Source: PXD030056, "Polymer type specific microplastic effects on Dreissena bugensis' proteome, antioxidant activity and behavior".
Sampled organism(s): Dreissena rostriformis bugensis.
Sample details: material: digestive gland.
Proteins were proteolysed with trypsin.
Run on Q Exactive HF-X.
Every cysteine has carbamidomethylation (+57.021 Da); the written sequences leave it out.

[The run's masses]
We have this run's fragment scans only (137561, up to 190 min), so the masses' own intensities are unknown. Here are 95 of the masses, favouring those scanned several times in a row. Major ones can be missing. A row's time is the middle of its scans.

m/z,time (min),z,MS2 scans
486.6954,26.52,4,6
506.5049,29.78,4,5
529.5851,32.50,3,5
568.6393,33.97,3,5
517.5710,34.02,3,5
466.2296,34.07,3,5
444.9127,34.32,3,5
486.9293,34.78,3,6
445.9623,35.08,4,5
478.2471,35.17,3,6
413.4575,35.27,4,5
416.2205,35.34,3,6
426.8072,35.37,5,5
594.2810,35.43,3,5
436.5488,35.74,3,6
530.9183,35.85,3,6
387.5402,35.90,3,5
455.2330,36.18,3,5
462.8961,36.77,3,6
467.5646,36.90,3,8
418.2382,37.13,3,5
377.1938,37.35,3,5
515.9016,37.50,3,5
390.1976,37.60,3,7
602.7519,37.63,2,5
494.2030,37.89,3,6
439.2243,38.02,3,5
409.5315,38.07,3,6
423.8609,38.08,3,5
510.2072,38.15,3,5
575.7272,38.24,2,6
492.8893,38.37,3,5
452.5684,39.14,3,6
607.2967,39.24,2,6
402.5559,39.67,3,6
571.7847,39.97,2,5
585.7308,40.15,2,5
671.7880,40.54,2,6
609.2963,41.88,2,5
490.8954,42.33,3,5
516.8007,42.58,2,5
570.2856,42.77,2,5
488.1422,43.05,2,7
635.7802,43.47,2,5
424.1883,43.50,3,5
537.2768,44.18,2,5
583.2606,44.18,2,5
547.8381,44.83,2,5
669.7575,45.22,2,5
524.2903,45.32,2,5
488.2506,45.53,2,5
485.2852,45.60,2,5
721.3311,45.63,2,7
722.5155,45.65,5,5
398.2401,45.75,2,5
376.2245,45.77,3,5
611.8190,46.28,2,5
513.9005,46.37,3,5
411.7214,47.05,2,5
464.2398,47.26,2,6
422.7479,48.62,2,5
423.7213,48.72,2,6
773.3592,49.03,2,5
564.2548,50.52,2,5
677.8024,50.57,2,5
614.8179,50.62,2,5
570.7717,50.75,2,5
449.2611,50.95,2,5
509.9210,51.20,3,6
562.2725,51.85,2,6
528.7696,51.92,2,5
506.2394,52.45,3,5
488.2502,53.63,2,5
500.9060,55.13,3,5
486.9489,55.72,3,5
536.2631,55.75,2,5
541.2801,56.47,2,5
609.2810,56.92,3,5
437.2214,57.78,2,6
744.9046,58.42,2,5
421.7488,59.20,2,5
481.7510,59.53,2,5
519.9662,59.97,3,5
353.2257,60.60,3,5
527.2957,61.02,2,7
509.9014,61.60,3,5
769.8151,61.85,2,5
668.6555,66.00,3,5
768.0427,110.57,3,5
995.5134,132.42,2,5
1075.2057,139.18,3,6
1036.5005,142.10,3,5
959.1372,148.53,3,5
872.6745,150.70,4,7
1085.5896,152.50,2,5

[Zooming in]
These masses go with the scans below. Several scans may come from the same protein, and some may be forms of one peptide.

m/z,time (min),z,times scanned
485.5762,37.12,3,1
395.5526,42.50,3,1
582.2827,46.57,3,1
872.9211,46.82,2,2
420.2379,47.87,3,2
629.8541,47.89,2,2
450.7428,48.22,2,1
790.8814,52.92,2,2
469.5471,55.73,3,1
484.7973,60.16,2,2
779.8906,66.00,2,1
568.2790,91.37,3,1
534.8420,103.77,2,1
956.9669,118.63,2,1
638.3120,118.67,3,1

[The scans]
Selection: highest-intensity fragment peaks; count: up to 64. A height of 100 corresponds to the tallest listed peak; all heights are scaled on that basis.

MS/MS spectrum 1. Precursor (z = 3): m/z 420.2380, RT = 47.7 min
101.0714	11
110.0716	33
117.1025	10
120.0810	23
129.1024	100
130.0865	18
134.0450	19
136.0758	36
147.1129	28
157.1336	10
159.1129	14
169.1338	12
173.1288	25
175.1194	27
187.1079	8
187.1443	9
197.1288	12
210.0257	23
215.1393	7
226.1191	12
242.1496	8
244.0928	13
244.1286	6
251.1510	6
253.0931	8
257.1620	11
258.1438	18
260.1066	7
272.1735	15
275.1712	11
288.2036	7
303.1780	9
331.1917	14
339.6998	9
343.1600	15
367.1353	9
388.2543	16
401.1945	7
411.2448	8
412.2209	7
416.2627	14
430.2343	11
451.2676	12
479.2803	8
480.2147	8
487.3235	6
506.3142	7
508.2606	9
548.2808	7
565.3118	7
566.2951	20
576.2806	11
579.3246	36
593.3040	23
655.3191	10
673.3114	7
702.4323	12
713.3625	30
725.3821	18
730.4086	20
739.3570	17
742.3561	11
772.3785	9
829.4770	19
Peak annotations: 101.0714 is immonium Q | 129.1024 is y1-H2O | 130.0865 is y1-NH3 | 147.1129 is y1 | 159.1129 is a2 | 187.1079 is b2 | 257.1620 is y2-H2O | 258.1438 is y2-NH3 | 275.1712 is y2 | 388.2543 is y3 | 412.2209 is b4-H2O | 430.2343 is b4 | 487.3235 is y4 | 548.2808 is b10-NH3 2+ | 730.4086 is y6 | 772.3785 is b7 | 829.4770 is y7
Proposed sequence: VSDKVDQVLQK
Match probability: 99%
Runners-up: none in contention

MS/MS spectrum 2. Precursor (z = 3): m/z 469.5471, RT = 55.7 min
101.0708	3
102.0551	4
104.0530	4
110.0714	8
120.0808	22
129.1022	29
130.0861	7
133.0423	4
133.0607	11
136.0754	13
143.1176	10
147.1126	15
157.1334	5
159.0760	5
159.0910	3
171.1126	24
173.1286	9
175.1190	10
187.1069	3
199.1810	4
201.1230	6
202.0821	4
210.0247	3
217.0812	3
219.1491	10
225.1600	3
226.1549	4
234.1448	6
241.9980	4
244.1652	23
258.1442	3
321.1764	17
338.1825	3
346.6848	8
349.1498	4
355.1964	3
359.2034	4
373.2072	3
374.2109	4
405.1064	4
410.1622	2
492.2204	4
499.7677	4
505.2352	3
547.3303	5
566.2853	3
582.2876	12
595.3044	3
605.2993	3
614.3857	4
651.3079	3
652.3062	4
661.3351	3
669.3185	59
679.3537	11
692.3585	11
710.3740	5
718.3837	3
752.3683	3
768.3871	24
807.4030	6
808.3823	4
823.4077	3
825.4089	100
Peak annotations: none made
Proposed sequence: no reliable match

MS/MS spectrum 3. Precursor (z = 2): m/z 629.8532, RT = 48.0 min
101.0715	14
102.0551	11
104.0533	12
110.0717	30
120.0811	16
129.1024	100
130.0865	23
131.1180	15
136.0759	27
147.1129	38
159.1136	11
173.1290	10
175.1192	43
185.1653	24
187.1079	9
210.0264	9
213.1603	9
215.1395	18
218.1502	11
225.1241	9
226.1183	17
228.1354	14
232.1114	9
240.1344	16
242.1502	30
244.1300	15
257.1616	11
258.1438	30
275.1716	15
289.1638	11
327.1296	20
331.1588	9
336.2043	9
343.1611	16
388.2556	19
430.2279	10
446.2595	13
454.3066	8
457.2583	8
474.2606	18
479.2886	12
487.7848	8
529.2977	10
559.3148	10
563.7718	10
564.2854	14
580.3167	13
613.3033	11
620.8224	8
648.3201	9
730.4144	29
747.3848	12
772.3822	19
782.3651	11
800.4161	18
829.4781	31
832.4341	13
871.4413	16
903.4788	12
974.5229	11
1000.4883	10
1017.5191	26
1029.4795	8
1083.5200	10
Same neutral mass as scan 1, at another charge and at about the same time. Recurring here: scan 1's b2, b4, b7, y1, y2, y3, y6 and y7.
Peak annotations: 101.0715 is immonium Q | 129.1024 is y1-H2O | 130.0865 is y1-NH3 | 147.1129 is y1 | 159.1136 is a2 | 187.1079 is b2 | 257.1616 is y2-H2O | 258.1438 is y2-NH3 | 275.1716 is y2 | 331.1588 is int(SDK) | 343.1611 is int(VDQ) | 388.2556 is y3 | 430.2279 is b4 | 479.2886 is y8 2+ | 529.2977 is b5 | 580.3167 is y10 2+ | 730.4144 is y6 | 772.3822 is b7 | 829.4781 is y7
Proposed sequence: VSDKVDQVLQK
Match probability: 99%
Runners-up: none in contention

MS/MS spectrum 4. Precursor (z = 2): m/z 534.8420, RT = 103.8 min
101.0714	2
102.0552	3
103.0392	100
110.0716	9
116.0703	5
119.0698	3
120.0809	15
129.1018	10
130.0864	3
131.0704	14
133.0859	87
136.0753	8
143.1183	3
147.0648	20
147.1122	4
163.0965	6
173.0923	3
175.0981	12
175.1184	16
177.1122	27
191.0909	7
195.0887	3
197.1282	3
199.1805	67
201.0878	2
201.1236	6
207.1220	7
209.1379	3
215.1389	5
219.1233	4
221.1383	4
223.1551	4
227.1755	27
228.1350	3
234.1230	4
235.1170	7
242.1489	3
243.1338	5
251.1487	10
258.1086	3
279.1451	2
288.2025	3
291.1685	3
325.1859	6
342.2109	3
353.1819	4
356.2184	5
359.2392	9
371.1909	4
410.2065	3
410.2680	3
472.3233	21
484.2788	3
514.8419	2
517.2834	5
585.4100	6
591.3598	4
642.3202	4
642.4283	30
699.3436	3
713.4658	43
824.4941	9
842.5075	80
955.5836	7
Peak annotations: 102.0552 is immonium E | 173.0923 is int(EA-CO) | 175.1184 is y1 | 199.1805 is a2 | 201.0878 is int(EA) | 215.1389 is int(LE-CO) | 227.1755 is b2 | 242.1489 is int(AGI) | 243.1338 is int(LE) | 258.1086 is int(EAG) | 288.2025 is y2 | 342.2109 is y3-NH3 | 356.2184 is b3 | 359.2392 is y3 | 371.1909 is int(LEAG) | 472.3233 is y4 | 484.2788 is b5 | 585.4100 is y5 | 642.4283 is y6 | 713.4658 is y7 | 824.4941 is y8-H2O | 842.5075 is y8 | 955.5836 is y9
Proposed sequence: LLEAGIIAIR
Match probability: 99%
Runners-up: none in contention

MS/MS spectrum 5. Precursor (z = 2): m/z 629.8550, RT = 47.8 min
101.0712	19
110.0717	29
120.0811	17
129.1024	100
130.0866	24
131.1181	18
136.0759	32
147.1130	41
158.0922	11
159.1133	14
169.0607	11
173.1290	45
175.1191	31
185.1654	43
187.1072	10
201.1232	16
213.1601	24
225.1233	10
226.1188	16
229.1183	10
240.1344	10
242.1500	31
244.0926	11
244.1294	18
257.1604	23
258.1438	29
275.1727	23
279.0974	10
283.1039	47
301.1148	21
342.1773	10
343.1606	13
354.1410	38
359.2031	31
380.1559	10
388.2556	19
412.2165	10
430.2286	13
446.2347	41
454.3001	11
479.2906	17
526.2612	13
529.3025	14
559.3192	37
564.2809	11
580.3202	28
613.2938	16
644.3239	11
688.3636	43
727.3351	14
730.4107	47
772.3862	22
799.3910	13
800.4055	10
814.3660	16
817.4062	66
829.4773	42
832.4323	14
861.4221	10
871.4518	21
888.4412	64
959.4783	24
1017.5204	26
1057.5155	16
Same neutral mass as scan 1, in a different charge state and at about the same time. The peaks in common include scan 1's b2, b4, b7, y1, y2, y3, y6 and y7.
Peak annotations: 101.0712 is immonium Q | 129.1024 is y1-H2O | 130.0866 is y1-NH3 | 147.1130 is y1 | 159.1133 is a2 | 187.1072 is b2 | 257.1604 is y2-H2O | 258.1438 is y2-NH3 | 275.1727 is y2 | 343.1606 is int(VDQ) | 388.2556 is y3 | 412.2165 is b4-H2O | 430.2286 is b4 | 479.2906 is y8 2+ | 529.3025 is b5 | 580.3202 is y10 2+ | 644.3239 is b6 | 730.4107 is y6 | 772.3862 is b7 | 829.4773 is y7 | 871.4518 is b8
Proposed sequence: VSDKVDQVLQK
Match probability: 99%
Runners-up: none in contention

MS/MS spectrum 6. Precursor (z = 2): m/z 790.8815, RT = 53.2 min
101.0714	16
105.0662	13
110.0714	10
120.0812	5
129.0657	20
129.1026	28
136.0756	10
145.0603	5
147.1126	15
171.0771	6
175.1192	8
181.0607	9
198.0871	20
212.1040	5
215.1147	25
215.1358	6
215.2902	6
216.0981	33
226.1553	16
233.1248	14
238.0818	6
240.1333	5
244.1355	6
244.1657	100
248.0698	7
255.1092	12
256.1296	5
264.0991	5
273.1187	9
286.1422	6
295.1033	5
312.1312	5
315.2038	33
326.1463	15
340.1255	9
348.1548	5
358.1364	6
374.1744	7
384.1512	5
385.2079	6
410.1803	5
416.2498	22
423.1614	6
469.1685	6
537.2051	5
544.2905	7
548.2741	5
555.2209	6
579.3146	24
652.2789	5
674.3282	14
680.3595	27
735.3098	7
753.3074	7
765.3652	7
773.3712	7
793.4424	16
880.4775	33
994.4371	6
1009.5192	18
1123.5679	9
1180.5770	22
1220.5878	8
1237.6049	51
Peak annotations: 101.0714 is a2 | 129.0657 is b2 | 129.1026 is y1-H2O | 136.0756 is immonium Y | 145.0603 is int(GS) | 147.1126 is y1 | 198.0871 is b3-H2O | 216.0981 is b3 | 226.1553 is y2-H2O | 244.1657 is y2 | 255.1092 is int(GSQ-H2O) | 273.1187 is int(GSQ) | 315.2038 is y3 | 326.1463 is b4-H2O | 358.1364 is int(GGNE) | 384.1512 is b5-NH3 | 416.2498 is y4 | 555.2209 is b7-NH3 | 579.3146 is y5 | 674.3282 is y13-H2O 2+ | 680.3595 is y6 | 793.4424 is y7 | 880.4775 is y8 | 1009.5192 is y9 | 1123.5679 is y10 | 1180.5770 is y11 | 1220.5878 is y12-NH3 | 1237.6049 is y12
Proposed sequence: AGSQGGNESLTYTAPK
Match probability: 99%
Runners-up: none in contention

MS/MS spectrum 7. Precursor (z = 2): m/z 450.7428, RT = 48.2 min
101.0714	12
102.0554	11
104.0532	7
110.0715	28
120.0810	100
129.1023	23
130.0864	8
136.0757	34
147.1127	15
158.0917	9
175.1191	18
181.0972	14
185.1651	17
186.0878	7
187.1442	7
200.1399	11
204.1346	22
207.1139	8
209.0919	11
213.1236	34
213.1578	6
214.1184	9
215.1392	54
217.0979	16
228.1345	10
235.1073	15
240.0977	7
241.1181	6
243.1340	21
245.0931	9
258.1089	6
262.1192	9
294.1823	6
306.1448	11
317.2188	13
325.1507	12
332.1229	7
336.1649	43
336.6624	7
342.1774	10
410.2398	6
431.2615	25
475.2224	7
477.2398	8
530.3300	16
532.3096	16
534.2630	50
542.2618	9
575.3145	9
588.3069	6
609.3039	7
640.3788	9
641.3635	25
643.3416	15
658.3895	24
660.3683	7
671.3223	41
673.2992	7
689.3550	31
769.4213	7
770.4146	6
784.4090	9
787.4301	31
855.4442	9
Peak annotations: 102.0554 is immonium E | 129.1023 is y1-H2O | 130.0864 is y1-NH3 | 147.1127 is y1 | 204.1346 is y2 | 228.1345 is y5 2+ | 241.1181 is b2-NH3 | 643.3416 is y7
Proposed sequence: KESTPPGGK
Match probability: 70%
Runners-up: none in contention

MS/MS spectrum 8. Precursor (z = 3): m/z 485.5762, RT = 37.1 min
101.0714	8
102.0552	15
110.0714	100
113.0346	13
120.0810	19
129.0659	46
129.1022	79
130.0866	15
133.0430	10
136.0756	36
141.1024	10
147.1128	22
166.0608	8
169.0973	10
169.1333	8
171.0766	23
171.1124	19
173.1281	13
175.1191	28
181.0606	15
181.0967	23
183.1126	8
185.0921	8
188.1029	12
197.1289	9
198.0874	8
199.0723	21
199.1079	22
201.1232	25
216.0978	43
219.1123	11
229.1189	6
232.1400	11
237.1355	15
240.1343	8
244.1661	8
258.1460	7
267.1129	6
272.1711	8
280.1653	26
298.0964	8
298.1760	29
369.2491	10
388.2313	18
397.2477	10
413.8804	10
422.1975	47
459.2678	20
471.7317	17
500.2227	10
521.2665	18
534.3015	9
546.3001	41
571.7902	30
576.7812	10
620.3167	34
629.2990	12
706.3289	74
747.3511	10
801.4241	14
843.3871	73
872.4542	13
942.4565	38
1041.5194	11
Peak annotations: 101.0714 is int(AG-CO) | 110.0714 is immonium H | 129.0659 is int(AG) | 133.0430 is immonium C(cam) | 171.1124 is int(PT-CO) | 173.1281 is int(TV-CO) | 175.1191 is y1 | 181.0967 is int(PT-H2O) | 183.1126 is int(TV-H2O) | 188.1029 is a2 | 198.0874 is b2-H2O | 199.0723 is b2-NH3 | 199.1079 is int(PT) | 201.1232 is int(TV) | 216.0978 is b2 | 232.1400 is y2 | 237.1355 is int(VH) | 280.1653 is int(PTV-H2O) | 298.0964 is int(HC) | 298.1760 is int(PTV) | 388.2313 is y4 | 397.2477 is int(PTVV) | 413.8804 is y12 3+ | 422.1975 is y8 2+ | 459.2678 is y5 | 471.7317 is y9 2+ | 521.2665 is y10 2+ | 534.3015 is int(PTVVH) | 546.3001 is y6 | 571.7902 is y11 2+ | 620.3167 is y12 2+ | 706.3289 is y7 | 843.3871 is y8 | 942.4565 is y9 | 1041.5194 is y10
Proposed sequence: TNPTVVHCSAGVGR
Match probability: 99%
Runners-up: none in contention

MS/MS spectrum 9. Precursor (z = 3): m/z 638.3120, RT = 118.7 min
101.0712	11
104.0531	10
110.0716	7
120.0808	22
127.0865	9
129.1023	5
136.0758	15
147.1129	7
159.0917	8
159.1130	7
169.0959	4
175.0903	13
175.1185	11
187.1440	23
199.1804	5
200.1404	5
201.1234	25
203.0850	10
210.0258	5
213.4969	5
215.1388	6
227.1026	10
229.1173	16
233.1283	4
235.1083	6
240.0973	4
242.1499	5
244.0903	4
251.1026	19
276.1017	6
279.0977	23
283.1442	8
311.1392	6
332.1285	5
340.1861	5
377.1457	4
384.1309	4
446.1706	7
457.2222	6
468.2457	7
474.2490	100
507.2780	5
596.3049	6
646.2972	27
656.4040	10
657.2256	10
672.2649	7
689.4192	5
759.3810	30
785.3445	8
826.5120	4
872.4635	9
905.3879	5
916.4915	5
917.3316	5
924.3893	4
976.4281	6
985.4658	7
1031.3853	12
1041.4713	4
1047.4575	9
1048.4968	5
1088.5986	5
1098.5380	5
Peak annotations: 101.0712 is immonium Q | 104.0531 is immonium M | 169.0959 is int(PA) | 175.0903 is a2 | 175.1185 is y1 | 203.0850 is b2 | 227.1026 is int(PE) | 229.1173 is y4-NH3 2+ | 242.1499 is int(IQ) | 244.0903 is int(EN) | 332.1285 is b3 | 340.1861 is int(PEI) | 446.1706 is b4 | 457.2222 is y4-NH3 | 468.2457 is int(PEIQ) | 474.2490 is y4 | 596.3049 is int(PEIQQ) | 646.2972 is y6 | 672.2649 is b6 | 759.3810 is y7 | 785.3445 is b7 | 872.4635 is y8 | 1041.4713 is b9
Proposed sequence: AMENPEIQQILGDPAMR
Match probability: 99%
Runners-up: none in contention

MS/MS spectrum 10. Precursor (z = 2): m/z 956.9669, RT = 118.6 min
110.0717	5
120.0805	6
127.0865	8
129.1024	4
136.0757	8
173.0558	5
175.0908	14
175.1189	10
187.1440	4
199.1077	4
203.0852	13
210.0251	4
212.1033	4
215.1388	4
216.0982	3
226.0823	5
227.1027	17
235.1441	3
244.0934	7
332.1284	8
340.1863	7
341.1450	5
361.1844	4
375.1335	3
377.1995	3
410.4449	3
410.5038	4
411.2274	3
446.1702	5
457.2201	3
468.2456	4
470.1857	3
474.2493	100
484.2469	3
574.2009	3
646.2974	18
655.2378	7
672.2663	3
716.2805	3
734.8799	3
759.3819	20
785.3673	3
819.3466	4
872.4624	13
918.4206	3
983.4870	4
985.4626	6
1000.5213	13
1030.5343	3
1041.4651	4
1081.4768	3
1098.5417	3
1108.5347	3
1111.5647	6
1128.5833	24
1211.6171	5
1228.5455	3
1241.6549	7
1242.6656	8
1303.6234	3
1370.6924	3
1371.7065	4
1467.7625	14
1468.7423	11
Same neutral mass as scan 9, at another charge and at about the same time. The peaks in common include that scan's b4, b6, b9, y1, y4, y6, y7 and y8.
Peak annotations: 173.0558 is int(GD) | 175.0908 is a2 | 175.1189 is y1 | 199.1077 is int(PE-CO) | 203.0852 is b2 | 212.1033 is int(NP) | 216.0982 is int(EN-CO) | 226.0823 is int(EN-H2O) | 227.1027 is int(PE) | 244.0934 is int(EN) | 332.1284 is b3 | 340.1863 is int(PEI) | 341.1450 is int(ENP) | 375.1335 is int(MEN) | 377.1995 is y3 | 446.1702 is b4 | 457.2201 is y4-NH3 | 468.2456 is int(PEIQ) | 470.1857 is int(ENPE) | 474.2493 is y4 | 646.2974 is y6 | 655.2378 is b6-NH3 | 672.2663 is b6 | 759.3819 is y7 | 872.4624 is y8 | 1000.5213 is y9 | 1041.4651 is b9 | 1111.5647 is y10-NH3 | 1128.5833 is y10 | 1467.7625 is y13
Proposed sequence: AMENPEIQQILGDPAMR
Match probability: 99%
Runners-up: none in contention

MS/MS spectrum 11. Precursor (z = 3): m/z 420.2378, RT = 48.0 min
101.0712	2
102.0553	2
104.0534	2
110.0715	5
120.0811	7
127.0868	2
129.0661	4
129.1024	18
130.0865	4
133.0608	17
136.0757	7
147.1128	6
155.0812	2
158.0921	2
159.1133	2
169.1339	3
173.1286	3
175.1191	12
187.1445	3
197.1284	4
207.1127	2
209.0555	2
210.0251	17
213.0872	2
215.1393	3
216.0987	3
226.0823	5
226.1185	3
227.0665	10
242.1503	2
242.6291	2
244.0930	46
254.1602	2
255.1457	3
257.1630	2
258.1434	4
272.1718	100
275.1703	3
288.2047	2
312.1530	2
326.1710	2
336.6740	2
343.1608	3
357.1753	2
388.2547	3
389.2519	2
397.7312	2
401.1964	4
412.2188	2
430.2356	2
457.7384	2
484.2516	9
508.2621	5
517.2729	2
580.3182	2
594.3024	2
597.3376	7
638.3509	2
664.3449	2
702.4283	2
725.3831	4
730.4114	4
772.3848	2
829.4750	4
The same neutral mass as scan 3, at another charge and at about the same time. The peaks in common include that scan's b4, b7, y1, y2, y3, y6, y7 and y10 2+.
Peak annotations: 101.0712 is immonium Q | 129.1024 is y1-H2O | 130.0865 is y1-NH3 | 147.1128 is y1 | 159.1133 is a2 | 257.1630 is y2-H2O | 258.1434 is y2-NH3 | 275.1703 is y2 | 388.2547 is y3 | 412.2188 is b4-H2O | 430.2356 is b4 | 484.2516 is b9-NH3 2+ | 580.3182 is y10 2+ | 730.4114 is y6 | 772.3848 is b7 | 829.4750 is y7
Proposed sequence: VSDKVDQVLQK
Match probability: 90%
Runners-up: none in contention

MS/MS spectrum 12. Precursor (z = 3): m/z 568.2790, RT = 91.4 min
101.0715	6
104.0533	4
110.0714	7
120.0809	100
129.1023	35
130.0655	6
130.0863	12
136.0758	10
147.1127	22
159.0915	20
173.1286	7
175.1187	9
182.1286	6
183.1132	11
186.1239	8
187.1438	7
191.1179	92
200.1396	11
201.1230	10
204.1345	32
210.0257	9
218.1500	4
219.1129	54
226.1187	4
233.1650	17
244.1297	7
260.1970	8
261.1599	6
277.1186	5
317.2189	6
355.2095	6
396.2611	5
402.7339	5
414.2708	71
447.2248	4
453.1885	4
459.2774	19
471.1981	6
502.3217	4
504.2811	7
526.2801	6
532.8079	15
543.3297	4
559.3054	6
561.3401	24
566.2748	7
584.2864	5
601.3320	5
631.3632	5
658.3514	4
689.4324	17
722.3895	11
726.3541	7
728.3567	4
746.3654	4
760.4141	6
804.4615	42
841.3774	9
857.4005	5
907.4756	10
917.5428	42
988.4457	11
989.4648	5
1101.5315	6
Peak annotations: 101.0715 is a1 | 110.0714 is immonium H | 120.0809 is immonium F | 129.1023 is y1-H2O | 130.0863 is y1-NH3 | 147.1127 is y1 | 159.0915 is immonium W | 200.1396 is y2-H2O | 201.1230 is y2-NH3 | 218.1500 is y2 | 355.2095 is y3 | 471.1981 is b4-H2O | 584.2864 is b5-H2O | 726.3541 is y6 | 841.3774 is y7 | 988.4457 is y8 | 1101.5315 is y9
Proposed sequence: QSWSILFDNEQHAK
Match probability: 98%
Runners-up: none in contention

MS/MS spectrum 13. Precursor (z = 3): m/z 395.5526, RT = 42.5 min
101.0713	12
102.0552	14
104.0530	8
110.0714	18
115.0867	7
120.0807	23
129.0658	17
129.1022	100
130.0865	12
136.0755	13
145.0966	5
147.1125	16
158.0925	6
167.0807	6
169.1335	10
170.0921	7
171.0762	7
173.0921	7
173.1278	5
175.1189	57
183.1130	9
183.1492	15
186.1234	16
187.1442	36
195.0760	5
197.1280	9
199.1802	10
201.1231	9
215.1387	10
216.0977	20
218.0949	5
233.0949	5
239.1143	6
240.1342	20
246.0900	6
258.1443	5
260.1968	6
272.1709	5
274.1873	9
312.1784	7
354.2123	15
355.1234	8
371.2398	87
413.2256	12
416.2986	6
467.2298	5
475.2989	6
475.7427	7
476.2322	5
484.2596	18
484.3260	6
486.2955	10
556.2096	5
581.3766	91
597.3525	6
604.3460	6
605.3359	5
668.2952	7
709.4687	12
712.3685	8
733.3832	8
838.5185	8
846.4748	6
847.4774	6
Peak annotations: none made
Proposed sequence: none found

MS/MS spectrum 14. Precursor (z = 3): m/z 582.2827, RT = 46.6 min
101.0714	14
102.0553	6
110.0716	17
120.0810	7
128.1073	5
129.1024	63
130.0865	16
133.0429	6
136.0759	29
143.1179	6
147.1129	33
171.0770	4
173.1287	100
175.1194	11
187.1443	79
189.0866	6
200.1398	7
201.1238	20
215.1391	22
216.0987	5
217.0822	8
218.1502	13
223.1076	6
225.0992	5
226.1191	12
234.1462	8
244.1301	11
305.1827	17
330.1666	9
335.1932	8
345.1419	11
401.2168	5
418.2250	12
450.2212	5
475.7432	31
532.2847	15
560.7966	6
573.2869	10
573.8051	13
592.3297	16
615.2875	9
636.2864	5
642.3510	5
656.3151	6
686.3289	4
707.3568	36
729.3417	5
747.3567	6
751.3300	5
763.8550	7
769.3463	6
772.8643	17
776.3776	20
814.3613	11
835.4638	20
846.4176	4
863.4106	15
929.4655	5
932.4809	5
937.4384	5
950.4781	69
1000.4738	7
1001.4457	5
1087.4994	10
Peak annotations: none made
Proposed sequence: no peptide assigned

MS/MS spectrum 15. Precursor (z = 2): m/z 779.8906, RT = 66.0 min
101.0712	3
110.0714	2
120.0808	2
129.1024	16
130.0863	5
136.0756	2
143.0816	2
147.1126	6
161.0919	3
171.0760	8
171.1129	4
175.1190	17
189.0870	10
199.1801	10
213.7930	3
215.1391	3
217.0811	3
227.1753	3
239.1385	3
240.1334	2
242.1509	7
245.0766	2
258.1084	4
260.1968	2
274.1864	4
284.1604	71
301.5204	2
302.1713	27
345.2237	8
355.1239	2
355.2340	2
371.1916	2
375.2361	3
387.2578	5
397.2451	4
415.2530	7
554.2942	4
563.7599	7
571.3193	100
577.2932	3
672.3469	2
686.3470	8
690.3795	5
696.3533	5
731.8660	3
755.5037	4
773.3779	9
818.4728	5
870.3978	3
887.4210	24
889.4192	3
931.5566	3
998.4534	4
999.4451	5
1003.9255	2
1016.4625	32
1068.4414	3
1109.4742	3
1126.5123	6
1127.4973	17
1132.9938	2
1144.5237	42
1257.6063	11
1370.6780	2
Peak annotations: 101.0712 is immonium Q | 161.0919 is a2 | 171.0760 is b2-H2O | 171.1129 is int(AV) | 175.1190 is y1 | 189.0870 is b2 | 199.1801 is int(LI-CO) | 215.1391 is int(TL) | 227.1753 is int(LI) | 242.1509 is int(IQ) | 258.1084 is int(QE) | 274.1864 is y2 | 284.1604 is b3-H2O | 302.1713 is b3 | 345.2237 is y3 | 355.2340 is int(LIQ) | 371.1916 is int(IQE) | 387.2578 is a4 | 397.2451 is b4-H2O | 415.2530 is b4 | 554.2942 is y5-NH3 | 563.7599 is y10-H2O 2+ | 571.3193 is y5 | 686.3470 is y6 | 773.3779 is y7 | 870.3978 is y8-NH3 | 887.4210 is y8 | 998.4534 is y9-H2O | 999.4451 is y9-NH3 | 1016.4625 is y9 | 1126.5123 is y10-H2O | 1127.4973 is y10-NH3 | 1144.5237 is y10 | 1257.6063 is y11 | 1370.6780 is y12
Proposed sequence: STLIQENSDPEAVR
Match probability: 99%
Runners-up: none in contention

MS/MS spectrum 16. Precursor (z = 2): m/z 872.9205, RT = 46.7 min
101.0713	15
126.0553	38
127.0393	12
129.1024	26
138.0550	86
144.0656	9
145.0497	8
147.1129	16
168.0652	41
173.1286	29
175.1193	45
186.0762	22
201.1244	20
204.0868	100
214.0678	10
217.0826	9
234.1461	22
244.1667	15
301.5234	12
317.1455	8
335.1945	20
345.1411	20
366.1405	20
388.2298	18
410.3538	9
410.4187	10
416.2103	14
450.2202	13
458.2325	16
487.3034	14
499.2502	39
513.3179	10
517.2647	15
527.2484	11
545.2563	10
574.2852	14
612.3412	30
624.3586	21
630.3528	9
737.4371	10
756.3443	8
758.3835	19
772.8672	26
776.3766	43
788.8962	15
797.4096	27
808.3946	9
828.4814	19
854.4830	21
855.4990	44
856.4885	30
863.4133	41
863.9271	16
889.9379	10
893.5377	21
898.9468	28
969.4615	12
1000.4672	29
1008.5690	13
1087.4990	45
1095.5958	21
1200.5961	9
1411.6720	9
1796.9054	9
Peak annotations: none made
Proposed sequence: unidentified

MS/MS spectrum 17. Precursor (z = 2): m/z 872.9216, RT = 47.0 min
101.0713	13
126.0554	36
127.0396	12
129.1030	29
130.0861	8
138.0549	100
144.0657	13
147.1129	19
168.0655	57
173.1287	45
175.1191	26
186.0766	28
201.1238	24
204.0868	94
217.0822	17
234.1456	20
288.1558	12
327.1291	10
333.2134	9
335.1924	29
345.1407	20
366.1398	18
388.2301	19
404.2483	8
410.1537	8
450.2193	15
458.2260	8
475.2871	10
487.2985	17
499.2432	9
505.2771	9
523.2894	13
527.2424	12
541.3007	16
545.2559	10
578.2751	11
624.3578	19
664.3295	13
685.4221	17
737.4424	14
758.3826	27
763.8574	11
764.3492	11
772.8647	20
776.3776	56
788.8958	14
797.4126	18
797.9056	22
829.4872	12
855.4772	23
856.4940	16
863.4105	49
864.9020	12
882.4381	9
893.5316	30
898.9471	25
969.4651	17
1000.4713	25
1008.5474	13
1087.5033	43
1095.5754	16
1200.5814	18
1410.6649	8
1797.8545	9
Peak annotations: none made
Proposed sequence: none found

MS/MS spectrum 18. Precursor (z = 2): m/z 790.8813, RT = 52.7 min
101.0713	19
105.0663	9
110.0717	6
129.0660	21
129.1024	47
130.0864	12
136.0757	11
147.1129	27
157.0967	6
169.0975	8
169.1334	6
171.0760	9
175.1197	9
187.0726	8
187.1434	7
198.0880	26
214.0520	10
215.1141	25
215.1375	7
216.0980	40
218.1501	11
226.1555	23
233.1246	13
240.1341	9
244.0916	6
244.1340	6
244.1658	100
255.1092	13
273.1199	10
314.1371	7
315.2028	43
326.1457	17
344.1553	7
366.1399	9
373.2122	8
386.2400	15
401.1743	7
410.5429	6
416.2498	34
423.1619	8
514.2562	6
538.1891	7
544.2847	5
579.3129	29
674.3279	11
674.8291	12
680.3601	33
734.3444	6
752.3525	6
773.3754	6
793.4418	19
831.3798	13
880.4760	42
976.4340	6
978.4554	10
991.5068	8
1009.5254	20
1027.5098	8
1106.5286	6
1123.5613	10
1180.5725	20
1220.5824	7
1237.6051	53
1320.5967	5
The same precursor as scan 6. Shared peaks include that scan's y5, y6, y7, y8, y9, y10, y11 and y12.
Peak annotations: 101.0713 is a2 | 129.0660 is b2 | 129.1024 is y1-H2O | 130.0864 is y1-NH3 | 136.0757 is immonium Y | 147.1129 is y1 | 169.0975 is int(AP) | 187.1434 is int(LT-CO) | 198.0880 is b3-H2O | 215.1375 is int(LT) | 216.0980 is b3 | 226.1555 is y2-H2O | 244.0916 is int(NE) | 244.1658 is y2 | 255.1092 is int(GSQ-H2O) | 273.1199 is int(GSQ) | 315.2028 is y3 | 326.1457 is b4-H2O | 344.1553 is b4 | 401.1743 is b5 | 416.2498 is y4 | 579.3129 is y5 | 674.3279 is y13-H2O 2+ | 674.8291 is y13-NH3 2+ | 680.3601 is y6 | 793.4418 is y7 | 880.4760 is y8 | 991.5068 is y9-H2O | 1009.5254 is y9 | 1106.5286 is y10-NH3 | 1123.5613 is y10 | 1180.5725 is y11 | 1220.5824 is y12-NH3 | 1237.6051 is y12
Proposed sequence: AGSQGGNESLTYTAPK
Match probability: 99%
Runners-up: none in contention

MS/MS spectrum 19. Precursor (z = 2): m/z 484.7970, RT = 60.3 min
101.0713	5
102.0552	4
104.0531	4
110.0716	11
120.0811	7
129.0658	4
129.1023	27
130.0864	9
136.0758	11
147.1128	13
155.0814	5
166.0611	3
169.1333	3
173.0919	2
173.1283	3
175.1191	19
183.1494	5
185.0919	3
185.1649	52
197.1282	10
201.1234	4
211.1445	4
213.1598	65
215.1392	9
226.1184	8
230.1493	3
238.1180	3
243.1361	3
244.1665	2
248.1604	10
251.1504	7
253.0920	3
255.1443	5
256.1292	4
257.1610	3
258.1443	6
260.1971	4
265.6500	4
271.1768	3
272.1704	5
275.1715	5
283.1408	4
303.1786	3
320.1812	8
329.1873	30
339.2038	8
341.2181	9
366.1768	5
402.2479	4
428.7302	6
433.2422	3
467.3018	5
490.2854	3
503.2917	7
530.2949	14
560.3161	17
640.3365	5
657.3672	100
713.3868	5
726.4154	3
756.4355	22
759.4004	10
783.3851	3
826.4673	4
Peak annotations: 101.0713 is int(GA-CO) | 129.0658 is int(GA) | 155.0814 is int(PG) | 169.1333 is int(VP-CO) | 173.1283 is int(TV-CO) | 175.1191 is y1 | 185.1649 is a2 | 197.1282 is int(VP) | 201.1234 is int(TV) | 213.1598 is b2 | 238.1180 is int(PGT-H2O) | 256.1292 is int(PGT) | 258.1443 is int(GTV) | 303.1786 is y3 | 320.1812 is y7-H2O 2+ | 329.1873 is y7 2+ | 402.2479 is y4 | 503.2917 is y5 | 560.3161 is y6 | 640.3365 is y7-NH3 | 657.3672 is y7 | 756.4355 is y8
Proposed sequence: VIVPGTVGAR
Match probability: 99%
Runners-up: none in contention

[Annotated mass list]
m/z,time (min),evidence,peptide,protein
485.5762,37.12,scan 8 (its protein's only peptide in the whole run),TNPTVVHCSAGVGR,protein-tyrosine-phosphatase (A0A9D4CQ86) (rests on one peptide)
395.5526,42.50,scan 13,unassigned,-
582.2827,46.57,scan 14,unassigned,-
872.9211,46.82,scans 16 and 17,unassigned,-
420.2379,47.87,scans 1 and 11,VSDKVDQVLQK,peptidylprolyl isomerase (A0A9D4FI06)
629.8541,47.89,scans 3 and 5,VSDKVDQVLQK,peptidylprolyl isomerase (A0A9D4FI06)
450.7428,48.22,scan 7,KESTPPGGK (uncertain),"peptidylprolyl isomerase (A0A9D4FI06), if the peptide is right"
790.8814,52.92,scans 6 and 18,AGSQGGNESLTYTAPK,peptidylprolyl isomerase (A0A9D4FI06)
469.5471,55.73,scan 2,unassigned,-
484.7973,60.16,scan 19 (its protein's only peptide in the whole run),VIVPGTVGAR,Sulfite oxidase (A0A9D4H5N8) (rests on one peptide)
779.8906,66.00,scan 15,STLIQENSDPEAVR,Stress-induced-phosphoprotein 1 (A0A9D4KSW9)
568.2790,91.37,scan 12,QSWSILFDNEQHAK,peptidylprolyl isomerase (A0A9D4FI06)
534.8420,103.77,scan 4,LLEAGIIAIR,Stress-induced-phosphoprotein 1 (A0A9D4KSW9)
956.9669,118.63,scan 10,AMENPEIQQILGDPAMR,Stress-induced-phosphoprotein 1 (A0A9D4KSW9)
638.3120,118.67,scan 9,AMENPEIQQILGDPAMR,Stress-induced-phosphoprotein 1 (A0A9D4KSW9)

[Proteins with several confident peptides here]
- Scans 1, 3, 5, 6, 11, 12 and 18: 3 peptides of peptidylprolyl isomerase (DPMN_150611, A0A9D4FI06, Dreissena polymorpha). These scans cover residues 29-44, 136-149 and 512-522 of its 948 residues. Scan 7 may belong here too.
- Scans 4, 9, 10 and 15: 3 peptides of Stress-induced-phosphoprotein 1 (DPMN_087731, A0A9D4KSW9, Dreissena polymorpha). These scans cover residues 99-112, 115-131 and 160-169 of its 169 residues.